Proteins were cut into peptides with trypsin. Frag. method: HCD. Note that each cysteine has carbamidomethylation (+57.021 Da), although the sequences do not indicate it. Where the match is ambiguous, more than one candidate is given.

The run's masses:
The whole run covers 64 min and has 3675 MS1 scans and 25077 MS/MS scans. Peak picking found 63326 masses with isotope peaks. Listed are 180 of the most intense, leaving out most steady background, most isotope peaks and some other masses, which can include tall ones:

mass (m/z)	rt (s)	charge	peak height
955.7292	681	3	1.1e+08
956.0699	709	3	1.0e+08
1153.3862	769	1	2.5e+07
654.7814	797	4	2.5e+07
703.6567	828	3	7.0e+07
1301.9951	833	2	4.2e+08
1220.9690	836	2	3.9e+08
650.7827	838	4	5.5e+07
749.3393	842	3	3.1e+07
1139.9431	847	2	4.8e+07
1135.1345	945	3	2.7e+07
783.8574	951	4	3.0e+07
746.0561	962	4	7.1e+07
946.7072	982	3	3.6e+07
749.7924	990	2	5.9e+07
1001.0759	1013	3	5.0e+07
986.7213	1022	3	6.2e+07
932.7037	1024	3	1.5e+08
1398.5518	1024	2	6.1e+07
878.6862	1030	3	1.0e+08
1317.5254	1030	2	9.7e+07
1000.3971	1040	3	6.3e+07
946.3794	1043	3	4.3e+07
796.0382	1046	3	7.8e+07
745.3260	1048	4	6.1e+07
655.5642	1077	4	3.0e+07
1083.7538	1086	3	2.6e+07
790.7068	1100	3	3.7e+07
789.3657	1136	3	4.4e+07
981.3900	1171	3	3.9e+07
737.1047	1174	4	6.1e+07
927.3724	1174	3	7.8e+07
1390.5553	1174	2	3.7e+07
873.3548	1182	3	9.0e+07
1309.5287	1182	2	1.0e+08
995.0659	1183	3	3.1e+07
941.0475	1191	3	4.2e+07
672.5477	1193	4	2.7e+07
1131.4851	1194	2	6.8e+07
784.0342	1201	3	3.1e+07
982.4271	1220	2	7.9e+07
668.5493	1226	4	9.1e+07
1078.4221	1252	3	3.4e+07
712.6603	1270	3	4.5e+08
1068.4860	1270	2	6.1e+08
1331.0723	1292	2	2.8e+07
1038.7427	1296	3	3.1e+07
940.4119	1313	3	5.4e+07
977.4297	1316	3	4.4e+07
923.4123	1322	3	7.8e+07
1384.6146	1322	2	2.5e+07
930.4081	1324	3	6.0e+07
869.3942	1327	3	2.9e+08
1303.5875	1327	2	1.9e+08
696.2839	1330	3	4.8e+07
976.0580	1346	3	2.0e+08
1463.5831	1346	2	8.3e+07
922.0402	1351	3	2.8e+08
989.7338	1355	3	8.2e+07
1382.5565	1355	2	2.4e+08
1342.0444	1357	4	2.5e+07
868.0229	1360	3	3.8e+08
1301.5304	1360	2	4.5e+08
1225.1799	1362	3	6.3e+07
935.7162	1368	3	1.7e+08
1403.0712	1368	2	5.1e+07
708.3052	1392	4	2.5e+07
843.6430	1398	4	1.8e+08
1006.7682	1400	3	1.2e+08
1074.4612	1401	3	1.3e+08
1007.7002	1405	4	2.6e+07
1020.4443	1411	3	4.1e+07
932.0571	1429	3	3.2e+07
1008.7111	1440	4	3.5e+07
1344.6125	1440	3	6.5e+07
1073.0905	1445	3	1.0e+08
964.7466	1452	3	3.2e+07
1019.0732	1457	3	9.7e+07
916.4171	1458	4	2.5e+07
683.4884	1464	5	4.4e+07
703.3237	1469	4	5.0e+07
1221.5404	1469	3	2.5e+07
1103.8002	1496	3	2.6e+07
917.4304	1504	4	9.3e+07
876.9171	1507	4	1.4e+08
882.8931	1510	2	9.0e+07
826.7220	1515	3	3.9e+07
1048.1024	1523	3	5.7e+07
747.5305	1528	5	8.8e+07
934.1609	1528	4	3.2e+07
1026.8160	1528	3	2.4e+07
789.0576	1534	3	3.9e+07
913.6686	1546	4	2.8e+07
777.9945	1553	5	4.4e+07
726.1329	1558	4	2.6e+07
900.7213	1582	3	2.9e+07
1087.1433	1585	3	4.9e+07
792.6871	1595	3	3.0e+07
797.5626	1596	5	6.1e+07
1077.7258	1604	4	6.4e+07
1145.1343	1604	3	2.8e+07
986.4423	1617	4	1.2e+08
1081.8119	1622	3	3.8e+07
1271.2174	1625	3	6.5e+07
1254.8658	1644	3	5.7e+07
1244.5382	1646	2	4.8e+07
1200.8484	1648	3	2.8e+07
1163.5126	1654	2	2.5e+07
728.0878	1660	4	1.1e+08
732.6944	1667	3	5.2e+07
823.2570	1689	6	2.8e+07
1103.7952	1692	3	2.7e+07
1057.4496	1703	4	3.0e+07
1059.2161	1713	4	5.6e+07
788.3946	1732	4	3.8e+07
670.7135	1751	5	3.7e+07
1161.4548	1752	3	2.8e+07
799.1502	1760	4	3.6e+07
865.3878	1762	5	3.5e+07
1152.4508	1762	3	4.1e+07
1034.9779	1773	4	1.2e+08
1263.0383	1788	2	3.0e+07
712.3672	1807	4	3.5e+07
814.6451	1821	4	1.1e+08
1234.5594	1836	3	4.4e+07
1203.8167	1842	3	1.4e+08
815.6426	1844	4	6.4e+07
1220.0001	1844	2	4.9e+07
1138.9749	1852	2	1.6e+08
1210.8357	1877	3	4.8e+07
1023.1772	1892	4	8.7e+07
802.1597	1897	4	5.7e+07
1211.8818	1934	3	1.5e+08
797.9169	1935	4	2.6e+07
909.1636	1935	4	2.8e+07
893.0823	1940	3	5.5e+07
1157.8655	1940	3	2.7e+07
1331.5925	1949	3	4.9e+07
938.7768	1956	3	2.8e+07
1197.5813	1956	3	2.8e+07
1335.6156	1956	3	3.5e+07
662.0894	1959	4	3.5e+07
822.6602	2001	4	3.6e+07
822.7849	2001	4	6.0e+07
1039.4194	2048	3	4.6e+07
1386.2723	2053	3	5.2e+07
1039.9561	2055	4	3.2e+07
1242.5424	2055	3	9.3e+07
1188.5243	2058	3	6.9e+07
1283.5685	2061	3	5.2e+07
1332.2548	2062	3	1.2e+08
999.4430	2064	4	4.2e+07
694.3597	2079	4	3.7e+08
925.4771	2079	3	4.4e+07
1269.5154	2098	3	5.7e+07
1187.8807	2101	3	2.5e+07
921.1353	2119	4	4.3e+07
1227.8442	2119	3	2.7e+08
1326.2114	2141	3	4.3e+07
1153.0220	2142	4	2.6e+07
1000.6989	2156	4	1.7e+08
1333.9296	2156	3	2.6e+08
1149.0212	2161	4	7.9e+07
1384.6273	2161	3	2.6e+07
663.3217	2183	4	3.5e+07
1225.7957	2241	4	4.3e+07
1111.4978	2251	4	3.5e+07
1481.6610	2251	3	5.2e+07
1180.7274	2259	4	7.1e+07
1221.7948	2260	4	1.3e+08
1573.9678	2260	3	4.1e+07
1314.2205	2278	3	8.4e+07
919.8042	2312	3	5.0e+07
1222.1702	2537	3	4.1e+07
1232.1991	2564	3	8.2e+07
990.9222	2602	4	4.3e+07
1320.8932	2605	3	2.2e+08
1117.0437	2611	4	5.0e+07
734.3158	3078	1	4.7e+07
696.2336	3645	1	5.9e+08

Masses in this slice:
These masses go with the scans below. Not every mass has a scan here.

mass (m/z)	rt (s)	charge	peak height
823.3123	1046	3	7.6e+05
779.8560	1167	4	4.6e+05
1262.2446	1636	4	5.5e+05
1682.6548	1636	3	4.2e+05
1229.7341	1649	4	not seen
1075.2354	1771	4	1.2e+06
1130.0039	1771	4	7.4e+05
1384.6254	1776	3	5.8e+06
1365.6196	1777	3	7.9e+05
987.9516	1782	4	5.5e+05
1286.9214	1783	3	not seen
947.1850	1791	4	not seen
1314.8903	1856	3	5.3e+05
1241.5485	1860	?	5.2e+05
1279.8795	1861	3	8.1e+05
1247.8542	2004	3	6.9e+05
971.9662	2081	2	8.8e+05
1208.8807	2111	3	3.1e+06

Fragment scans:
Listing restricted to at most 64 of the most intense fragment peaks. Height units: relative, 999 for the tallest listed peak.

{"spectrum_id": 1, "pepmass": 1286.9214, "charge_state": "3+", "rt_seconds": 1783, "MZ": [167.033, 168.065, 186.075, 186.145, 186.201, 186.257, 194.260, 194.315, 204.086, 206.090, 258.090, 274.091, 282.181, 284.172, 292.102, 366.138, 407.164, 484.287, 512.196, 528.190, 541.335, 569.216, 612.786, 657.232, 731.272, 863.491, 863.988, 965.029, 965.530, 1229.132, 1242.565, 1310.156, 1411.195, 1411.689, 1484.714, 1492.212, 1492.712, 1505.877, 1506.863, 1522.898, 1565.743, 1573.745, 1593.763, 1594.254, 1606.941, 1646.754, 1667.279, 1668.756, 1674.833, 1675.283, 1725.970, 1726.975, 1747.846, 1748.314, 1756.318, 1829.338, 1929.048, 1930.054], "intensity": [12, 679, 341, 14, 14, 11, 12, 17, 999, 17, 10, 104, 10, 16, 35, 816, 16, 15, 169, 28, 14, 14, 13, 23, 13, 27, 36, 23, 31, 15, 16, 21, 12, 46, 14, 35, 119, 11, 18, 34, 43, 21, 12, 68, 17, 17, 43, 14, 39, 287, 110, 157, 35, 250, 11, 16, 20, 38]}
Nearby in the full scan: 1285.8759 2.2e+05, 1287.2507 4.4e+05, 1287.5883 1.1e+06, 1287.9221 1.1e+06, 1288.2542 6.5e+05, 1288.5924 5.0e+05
Peak identities: HexNAc-2H2O (168.065), HexNAc-H2O (186.075), HexNAc (204.086), NeuAc-H2O (274.091), b3-H2O (282.181), y2 (284.172), NeuAc (292.102), HexHexNAc (366.138), y4 (484.287), HexHexNAcFuc (512.196), Hex2HexNAc (528.190), b6 (541.335), HexHexNAcNeuAc (657.232), Y1++ (863.491), Y1++ iso1 (863.988), Y2++ (965.029), y9-NH3 (965.530), Y0 (1522.898), Y1 (1725.970), Y1 iso1 (1726.975), Y2 (1929.048), Y2 iso1 (1930.054)
Ranked matches:
1. VVTVAALGTNISIHK, glycosylated (about 2335 Da of glycan, composition uncertain), taking the precursor as the M+1 isotope peak [highly likely]

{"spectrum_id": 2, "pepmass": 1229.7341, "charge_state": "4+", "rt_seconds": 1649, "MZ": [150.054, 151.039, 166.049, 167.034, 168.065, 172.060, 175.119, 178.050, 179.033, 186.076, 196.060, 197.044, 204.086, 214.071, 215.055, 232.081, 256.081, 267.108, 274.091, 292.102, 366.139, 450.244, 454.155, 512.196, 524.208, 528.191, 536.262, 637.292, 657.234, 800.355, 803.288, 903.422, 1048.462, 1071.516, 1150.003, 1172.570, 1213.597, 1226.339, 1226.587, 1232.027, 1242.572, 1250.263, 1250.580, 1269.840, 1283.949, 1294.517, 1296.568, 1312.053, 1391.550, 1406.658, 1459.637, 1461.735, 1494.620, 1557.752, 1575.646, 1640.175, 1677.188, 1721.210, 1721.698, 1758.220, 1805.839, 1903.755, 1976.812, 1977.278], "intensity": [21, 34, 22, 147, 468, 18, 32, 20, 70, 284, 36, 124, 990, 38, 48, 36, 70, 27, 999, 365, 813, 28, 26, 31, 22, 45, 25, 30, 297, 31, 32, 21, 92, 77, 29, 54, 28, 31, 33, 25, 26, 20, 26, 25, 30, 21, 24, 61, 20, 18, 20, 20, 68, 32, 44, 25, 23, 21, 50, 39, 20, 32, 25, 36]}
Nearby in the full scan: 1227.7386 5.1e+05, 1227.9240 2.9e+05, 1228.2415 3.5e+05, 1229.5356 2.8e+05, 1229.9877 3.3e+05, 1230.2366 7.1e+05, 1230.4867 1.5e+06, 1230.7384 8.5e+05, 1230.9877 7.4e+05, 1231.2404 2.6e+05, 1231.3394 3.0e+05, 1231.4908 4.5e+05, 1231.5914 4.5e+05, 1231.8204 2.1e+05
Peak identities: HexNAc-2H2O (168.065), y1 (175.119), HexNAc-H2O (186.076), HexNAc (204.086), b2 (267.108), NeuAc-H2O (274.091), NeuAc (292.102), HexHexNAc (366.139), y3 (450.244), b5 (524.208), Hex2HexNAc (528.191), b6 (637.292), HexHexNAcNeuAc (657.234), b7 (800.355), Y1++ (1048.462), Y2++ (1150.003), Y4++ (1312.053)
Ranked matches:
1. EHEGAIYPDNTTDFQR carrying about 3023 Da of N-glycan of unsettled composition [highly likely]

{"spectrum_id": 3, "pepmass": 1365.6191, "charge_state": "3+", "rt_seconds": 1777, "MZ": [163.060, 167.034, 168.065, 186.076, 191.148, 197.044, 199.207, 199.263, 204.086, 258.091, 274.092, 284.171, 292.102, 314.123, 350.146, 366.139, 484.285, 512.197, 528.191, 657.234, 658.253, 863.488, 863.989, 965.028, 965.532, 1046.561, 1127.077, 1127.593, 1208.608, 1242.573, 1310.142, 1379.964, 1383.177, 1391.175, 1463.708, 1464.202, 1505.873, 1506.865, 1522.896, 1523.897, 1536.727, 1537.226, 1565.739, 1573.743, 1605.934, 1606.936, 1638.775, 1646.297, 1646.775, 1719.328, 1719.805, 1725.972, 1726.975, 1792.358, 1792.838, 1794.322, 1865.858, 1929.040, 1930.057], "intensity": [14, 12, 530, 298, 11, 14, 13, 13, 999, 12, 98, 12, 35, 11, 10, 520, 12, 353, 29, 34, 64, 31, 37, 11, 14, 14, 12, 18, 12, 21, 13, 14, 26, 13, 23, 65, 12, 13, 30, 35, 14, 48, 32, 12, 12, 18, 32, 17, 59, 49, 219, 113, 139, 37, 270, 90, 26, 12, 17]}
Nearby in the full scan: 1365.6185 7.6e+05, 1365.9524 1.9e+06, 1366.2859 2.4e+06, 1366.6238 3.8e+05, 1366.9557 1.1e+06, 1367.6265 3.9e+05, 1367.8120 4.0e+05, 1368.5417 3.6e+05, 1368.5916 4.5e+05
Peak identities: none
Ranked matches: unknown

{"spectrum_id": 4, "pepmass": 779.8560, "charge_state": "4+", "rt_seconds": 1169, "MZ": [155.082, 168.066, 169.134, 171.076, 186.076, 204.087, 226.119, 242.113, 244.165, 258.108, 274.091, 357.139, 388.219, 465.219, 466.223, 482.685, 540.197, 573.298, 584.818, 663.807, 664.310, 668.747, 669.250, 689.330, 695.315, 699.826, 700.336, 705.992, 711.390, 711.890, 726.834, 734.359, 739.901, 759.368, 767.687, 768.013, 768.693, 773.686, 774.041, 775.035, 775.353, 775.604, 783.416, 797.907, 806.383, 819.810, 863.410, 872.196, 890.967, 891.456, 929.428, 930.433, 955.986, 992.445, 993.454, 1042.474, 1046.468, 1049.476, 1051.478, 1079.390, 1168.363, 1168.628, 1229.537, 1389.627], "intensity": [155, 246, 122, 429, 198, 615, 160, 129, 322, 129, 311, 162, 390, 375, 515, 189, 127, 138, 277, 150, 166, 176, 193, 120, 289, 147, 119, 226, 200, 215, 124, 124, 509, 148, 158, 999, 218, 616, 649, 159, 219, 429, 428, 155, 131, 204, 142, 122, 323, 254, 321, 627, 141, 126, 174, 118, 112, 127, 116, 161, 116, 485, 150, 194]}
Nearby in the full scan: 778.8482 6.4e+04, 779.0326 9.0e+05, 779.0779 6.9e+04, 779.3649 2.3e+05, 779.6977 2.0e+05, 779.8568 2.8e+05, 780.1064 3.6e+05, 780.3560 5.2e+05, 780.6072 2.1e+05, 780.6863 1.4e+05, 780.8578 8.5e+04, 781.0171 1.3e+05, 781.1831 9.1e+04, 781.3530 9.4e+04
Peak identities: SGP internal (242.113), y2 (244.165), b8++ (482.685), b9++ (540.197), y11++ (584.818), b11++ (668.747), b11++ iso1 (669.250), y14++ (711.390), y14++ iso1 (711.890), y15++ (739.901), precursor-H2O++++ (775.353), precursor-NH3++++ (775.604), y16++ (783.416), b14++ (819.810), y18++ (890.967), b9 (1079.390), y11 (1168.628)
Ranked matches:
1. REEM[+15.9949]GCNADQESQSGPGVPQTQGGEVKPK [highly likely]

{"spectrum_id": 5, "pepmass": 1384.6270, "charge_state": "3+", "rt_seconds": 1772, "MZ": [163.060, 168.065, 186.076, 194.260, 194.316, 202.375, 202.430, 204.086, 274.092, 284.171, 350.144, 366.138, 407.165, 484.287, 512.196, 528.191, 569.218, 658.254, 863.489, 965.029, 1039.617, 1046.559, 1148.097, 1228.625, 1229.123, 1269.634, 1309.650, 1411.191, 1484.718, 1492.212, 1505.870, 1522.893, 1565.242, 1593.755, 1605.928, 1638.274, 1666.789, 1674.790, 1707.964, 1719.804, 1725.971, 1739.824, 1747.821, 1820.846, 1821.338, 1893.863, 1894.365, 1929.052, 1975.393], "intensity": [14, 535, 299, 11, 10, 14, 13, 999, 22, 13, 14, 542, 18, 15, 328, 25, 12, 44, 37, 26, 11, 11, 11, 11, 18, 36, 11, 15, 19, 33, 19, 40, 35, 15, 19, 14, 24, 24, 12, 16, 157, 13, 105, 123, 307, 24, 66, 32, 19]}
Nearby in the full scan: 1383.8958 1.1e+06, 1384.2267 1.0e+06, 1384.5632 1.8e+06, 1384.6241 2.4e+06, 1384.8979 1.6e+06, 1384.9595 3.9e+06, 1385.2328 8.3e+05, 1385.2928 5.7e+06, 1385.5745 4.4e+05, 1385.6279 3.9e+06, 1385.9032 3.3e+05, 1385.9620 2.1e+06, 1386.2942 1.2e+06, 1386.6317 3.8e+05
Peak identities: none
Ranked matches: none found

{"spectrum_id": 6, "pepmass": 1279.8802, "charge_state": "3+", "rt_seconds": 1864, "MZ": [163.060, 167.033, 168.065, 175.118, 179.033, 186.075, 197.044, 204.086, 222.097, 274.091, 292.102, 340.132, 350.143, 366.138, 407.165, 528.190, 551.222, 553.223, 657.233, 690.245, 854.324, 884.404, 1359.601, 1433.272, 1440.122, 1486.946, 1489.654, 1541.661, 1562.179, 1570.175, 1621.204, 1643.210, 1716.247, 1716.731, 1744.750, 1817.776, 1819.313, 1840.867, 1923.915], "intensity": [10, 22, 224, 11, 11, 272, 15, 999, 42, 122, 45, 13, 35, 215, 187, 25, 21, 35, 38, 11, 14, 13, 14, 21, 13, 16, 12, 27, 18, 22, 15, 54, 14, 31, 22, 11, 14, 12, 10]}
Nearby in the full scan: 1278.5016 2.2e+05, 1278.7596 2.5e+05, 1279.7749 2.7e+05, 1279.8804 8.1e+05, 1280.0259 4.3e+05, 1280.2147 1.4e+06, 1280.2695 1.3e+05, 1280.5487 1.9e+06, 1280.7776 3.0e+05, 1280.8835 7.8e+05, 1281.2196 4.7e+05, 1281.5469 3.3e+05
Peak identities: none
Ranked matches: not identified

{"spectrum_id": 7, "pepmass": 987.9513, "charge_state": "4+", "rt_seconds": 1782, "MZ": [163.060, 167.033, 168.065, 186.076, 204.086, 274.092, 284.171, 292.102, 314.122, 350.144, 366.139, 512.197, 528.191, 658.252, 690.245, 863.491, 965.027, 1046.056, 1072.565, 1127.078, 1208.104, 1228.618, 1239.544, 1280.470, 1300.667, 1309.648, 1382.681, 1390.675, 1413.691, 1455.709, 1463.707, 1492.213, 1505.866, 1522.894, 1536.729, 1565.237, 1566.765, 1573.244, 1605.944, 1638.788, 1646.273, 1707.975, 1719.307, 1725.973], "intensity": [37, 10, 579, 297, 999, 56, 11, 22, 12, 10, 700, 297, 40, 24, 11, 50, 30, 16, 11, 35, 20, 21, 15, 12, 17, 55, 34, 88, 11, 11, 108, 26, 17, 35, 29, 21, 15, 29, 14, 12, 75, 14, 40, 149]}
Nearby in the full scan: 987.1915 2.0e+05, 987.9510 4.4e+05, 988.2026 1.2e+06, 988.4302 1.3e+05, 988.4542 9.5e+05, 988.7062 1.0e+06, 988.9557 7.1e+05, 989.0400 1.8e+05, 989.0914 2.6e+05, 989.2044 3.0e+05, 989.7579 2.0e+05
Peak identities: none
Ranked matches: no peptide assigned

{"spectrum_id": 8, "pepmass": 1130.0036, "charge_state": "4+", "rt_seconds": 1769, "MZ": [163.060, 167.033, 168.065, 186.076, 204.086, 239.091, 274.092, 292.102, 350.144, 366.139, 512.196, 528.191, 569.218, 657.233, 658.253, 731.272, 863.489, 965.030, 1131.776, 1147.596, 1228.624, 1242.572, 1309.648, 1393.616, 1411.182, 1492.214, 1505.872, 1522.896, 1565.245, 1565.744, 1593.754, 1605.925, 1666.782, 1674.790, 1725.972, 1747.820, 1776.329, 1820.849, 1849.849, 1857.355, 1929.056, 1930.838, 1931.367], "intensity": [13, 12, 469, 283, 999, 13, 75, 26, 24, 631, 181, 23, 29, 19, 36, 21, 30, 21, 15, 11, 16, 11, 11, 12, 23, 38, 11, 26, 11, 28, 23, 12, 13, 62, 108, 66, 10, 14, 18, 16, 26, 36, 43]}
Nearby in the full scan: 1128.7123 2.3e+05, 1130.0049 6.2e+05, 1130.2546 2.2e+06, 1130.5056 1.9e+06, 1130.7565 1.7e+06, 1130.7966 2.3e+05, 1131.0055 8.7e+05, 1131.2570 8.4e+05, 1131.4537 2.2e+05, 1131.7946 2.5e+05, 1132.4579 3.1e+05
Peak identities: none
Ranked matches: unknown

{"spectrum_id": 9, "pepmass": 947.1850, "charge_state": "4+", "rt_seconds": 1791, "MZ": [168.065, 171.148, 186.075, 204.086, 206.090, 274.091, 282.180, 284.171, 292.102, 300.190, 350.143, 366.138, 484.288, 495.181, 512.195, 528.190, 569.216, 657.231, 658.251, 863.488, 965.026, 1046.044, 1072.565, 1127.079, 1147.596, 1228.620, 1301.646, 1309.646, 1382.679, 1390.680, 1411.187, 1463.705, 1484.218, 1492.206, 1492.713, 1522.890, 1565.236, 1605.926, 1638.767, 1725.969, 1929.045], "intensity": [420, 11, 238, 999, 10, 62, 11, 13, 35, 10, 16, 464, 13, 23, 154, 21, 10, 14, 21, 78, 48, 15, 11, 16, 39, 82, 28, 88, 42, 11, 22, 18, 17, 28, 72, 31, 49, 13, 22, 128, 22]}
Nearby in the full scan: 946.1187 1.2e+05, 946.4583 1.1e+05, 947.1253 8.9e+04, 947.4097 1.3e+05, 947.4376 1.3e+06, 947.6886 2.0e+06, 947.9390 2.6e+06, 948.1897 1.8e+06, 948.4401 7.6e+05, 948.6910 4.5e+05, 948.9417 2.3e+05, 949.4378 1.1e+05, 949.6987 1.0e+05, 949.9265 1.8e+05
Peak identities: HexNAc-2H2O (168.065), a2 (171.148), HexNAc-H2O (186.075), HexNAc (204.086), NeuAc-H2O (274.091), b3-H2O (282.180), y2 (284.171), NeuAc (292.102), b3 (300.190), HexHexNAc (366.138), y4 (484.288), HexHexNAcFuc (512.195), Hex2HexNAc (528.190), HexHexNAcNeuAc (657.231), Y1++ (863.488), Y2++ (965.026), Y3++ (1046.044), Y4++ (1127.079), Y0 (1522.890), Y1 (1725.969), Y2 (1929.045)
Ranked matches:
1. VVTVAALGTN[+2262.8143]ISIHK [highly likely]

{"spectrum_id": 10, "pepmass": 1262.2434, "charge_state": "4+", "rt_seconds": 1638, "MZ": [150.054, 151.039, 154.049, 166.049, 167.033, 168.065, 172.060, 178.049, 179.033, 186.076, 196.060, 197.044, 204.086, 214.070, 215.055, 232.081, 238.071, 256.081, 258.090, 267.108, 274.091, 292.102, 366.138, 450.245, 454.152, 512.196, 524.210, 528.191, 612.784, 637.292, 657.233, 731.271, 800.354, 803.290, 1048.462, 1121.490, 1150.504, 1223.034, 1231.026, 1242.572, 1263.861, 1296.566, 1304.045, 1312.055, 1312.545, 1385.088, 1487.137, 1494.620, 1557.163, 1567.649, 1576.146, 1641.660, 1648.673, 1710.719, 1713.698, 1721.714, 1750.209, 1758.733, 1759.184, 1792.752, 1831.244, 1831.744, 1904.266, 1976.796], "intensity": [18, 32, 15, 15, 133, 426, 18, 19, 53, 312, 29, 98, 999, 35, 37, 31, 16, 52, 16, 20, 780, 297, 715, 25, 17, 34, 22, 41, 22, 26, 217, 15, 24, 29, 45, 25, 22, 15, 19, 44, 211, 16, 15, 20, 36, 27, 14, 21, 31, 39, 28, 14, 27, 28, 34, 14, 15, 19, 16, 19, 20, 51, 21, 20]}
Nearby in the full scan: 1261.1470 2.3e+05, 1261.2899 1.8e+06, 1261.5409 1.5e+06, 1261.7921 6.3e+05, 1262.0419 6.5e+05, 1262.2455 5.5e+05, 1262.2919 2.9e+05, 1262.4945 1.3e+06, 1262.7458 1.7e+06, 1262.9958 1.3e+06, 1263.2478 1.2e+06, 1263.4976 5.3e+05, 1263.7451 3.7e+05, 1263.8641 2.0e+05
Peak identities: HexNAc-2H2O (168.065), HexNAc-H2O (186.076), HexNAc (204.086), b2 (267.108), NeuAc-H2O (274.091), NeuAc (292.102), HexHexNAc (366.138), y3 (450.245), HexHexNAcFuc (512.196), b5 (524.210), Hex2HexNAc (528.191), b6 (637.292), HexHexNAcNeuAc (657.233), b7 (800.354), Y1++ (1048.462), Y1+Fuc++ (1121.490), Y2+Fuc++ (1223.034), Y3++ (1231.026), Y4++ (1312.055)
Ranked matches:
1. EHEGAIYPDNTTDFQR, glycosylated (about 3153 Da of glycan, composition uncertain) [highly likely]

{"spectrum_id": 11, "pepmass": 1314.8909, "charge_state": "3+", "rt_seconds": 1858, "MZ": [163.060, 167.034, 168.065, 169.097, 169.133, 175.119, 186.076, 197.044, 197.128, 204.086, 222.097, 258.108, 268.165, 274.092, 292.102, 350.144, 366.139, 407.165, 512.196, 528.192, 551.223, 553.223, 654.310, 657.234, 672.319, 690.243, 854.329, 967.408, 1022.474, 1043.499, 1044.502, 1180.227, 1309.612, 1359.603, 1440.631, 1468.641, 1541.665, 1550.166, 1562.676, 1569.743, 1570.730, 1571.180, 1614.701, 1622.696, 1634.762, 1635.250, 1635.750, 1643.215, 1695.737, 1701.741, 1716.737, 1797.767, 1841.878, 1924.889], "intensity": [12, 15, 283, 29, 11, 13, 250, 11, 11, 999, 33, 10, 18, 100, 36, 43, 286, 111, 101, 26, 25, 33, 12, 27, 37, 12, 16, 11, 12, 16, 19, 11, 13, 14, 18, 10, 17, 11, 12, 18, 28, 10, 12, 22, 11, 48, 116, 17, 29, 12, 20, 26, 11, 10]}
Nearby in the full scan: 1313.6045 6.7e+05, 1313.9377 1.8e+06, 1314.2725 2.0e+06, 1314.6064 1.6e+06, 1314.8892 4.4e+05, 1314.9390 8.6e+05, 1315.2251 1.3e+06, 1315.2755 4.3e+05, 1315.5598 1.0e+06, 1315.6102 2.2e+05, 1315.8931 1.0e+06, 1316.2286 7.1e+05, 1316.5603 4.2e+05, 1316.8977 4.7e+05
Peak identities: none
Ranked matches: no peptide assigned

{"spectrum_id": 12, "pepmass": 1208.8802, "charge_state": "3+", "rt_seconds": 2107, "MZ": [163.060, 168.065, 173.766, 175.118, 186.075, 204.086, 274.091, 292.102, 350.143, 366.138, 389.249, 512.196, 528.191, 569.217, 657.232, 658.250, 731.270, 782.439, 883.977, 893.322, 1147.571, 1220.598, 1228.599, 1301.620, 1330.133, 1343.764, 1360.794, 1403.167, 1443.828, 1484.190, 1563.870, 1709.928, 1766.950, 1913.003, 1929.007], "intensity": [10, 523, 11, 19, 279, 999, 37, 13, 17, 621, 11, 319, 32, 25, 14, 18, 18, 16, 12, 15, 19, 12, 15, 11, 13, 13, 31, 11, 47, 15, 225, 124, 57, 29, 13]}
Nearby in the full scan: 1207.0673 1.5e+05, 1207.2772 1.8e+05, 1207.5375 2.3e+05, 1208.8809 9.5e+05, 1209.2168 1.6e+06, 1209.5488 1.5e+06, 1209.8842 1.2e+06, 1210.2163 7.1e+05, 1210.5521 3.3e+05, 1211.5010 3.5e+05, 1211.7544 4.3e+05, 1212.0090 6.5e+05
Peak identities: none
Ranked matches: unassigned

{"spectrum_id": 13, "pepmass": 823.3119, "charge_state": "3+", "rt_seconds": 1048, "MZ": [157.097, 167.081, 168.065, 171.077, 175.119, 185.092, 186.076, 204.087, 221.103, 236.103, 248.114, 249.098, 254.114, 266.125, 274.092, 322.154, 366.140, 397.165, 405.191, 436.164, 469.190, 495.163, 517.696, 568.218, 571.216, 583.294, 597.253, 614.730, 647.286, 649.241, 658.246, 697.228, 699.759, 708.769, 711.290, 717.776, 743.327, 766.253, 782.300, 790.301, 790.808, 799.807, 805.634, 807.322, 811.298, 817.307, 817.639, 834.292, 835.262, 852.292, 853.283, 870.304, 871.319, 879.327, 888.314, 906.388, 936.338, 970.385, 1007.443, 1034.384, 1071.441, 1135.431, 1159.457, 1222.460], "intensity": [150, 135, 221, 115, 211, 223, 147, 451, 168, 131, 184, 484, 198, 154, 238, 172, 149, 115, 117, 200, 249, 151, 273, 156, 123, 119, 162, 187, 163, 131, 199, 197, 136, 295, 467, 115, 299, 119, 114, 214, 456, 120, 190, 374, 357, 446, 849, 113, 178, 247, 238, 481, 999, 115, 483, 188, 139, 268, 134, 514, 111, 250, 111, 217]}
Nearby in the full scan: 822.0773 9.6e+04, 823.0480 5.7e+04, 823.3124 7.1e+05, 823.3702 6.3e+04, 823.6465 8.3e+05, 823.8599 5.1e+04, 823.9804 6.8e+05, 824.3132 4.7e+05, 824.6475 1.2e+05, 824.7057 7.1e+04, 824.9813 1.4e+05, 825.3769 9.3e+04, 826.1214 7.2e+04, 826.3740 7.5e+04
Peak identities: SP-CO internal (157.097), SP-H2O internal (167.081), y1 (175.119), SP internal (185.092), b2-H2O (248.114), b2-NH3 (249.098), b2 (266.125), y2 (322.154), b3 (397.165), y3-CH4SO (405.191), y6++ (436.164), y3 (469.190), b4-NH3 (495.163), y7++ (517.696), y8++ (568.218), b11-H2O++ (571.216), y4 (597.253), b12-H2O++ (614.730), b13-H2O++ (658.246), b6-NH3 (697.228), b14-H2O++ (708.769), y5 (711.290), b14++ (717.776), y13-NH3++ (782.300), b15-H2O++ (790.301), y13++ (790.808), y6-CH4SO (807.322), precursor-H2O+++ (817.307), precursor-NH3+++ (817.639), b8-H2O (870.304), y6 (871.319), b16++ (879.327), b8 (888.314), b17++ (936.338), y7-CH4SO (970.385), y7 (1034.384), y8-CH4SO (1071.441), y8 (1135.431), y9 (1222.460)
Ranked matches:
1. QHMDSDSSPSSSSTYCNQM[+15.9949]M[+15.9949]R [almost certain]

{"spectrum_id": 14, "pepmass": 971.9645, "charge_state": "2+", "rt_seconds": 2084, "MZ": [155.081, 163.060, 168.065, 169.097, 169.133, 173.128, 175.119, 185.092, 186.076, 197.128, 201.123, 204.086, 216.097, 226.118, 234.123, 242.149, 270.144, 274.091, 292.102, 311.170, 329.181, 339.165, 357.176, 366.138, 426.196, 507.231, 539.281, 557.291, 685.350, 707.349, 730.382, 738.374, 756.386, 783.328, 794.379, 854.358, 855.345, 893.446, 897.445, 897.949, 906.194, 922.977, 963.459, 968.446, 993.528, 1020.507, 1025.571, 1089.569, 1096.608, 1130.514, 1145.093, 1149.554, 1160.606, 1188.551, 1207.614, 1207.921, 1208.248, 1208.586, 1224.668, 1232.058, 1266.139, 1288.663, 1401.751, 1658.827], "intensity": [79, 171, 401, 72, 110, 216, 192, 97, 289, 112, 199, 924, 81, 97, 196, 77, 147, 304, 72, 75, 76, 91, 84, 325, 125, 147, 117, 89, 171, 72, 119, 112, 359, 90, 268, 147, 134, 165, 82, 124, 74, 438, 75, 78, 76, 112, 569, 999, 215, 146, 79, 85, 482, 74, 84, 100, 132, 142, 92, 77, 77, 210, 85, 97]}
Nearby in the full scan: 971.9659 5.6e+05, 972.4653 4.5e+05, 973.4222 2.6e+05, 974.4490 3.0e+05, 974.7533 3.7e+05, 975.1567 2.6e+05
Peak identities: AP internal (169.097), PV-CO internal (169.133), a2 (173.128), y1 (175.119), PV internal (197.128), b2 (201.123), LQ internal (242.149), b3-H3PO4 (270.144), SLQ-H2O internal (311.170), SLQ internal (329.181), b4-H3PO4 (357.176), y4 (507.231), b6-H3PO4 (557.291), b7-H3PO4 (685.350), y6 (707.349), y7-CH4SO (730.382), b8-H3PO4 (756.386), b7 (783.328), y7 (794.379), b8 (854.358), y8 (893.446), precursor-H3PO4++ (922.977), precursor-NH3++ (963.459), y10-CH4SO (1025.571), y10 (1089.569), y11-CH4SO (1096.608), b11 (1149.554), y11 (1160.606), y12-CH4SO (1224.668), y12 (1288.663), y13 (1401.751)
Ranked matches:
1. SLS[+79.9663]SSLQAPVVSTVGM[+15.9949]QR [about even]
2. SLSSS[+79.9663]LQAPVVSTVGM[+15.9949]QR [less likely]
3. SLSS[+79.9663]SLQAPVVSTVGM[+15.9949]QR [less likely]
4. S[+79.9663]LSSSLQAPVVSTVGM[+15.9949]QR [less likely]
These differ only in where the modification sits.

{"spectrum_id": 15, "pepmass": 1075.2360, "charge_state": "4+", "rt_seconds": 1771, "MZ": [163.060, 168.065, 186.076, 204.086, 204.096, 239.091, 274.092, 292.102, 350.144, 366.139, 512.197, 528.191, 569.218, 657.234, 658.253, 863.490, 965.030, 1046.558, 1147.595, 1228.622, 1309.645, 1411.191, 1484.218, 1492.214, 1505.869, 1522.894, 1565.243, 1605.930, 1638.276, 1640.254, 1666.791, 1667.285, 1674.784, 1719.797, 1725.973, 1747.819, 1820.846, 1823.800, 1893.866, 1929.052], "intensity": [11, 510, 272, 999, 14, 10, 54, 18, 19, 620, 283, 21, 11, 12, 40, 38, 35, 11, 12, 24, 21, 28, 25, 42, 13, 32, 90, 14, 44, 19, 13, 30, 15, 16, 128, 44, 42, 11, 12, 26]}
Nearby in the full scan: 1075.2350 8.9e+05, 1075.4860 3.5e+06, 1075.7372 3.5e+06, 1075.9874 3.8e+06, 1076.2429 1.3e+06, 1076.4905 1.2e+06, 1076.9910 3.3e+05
Peak identities: none
Ranked matches: no peptide assigned

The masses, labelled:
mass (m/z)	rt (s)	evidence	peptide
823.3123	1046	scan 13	QHMDSDSSPSSSSTYCNQM[+15.9949]M[+15.9949]R
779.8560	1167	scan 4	REEM[+15.9949]GCNADQESQSGPGVPQTQGGEVKPK
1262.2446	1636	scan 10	EHEGAIYPDNTTDFQR with an N-glycan of about 3153 Da, composition not settled
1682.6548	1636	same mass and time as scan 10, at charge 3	EHEGAIYPDNTTDFQR carrying about 3153 Da of N-glycan of unsettled composition
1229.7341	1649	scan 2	EHEGAIYPDNTTDFQR with an N-glycan of about 3023 Da, composition not settled
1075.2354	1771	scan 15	unknown
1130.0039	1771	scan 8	unknown
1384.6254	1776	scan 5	unknown
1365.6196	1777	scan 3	unknown
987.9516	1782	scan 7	unknown
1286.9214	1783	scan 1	VVTVAALGTNISIHK with an N-glycan of about 2335 Da, composition not settled, taking the precursor as the M+1 isotope peak
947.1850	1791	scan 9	VVTVAALGTN[+2262.8143]ISIHK
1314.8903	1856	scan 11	unknown
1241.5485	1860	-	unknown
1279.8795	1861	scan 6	unknown
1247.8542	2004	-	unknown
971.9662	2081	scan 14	SLS[+79.9663]SSLQAPVVSTVGM[+15.9949]QR (site uncertain)
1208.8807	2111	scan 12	unknown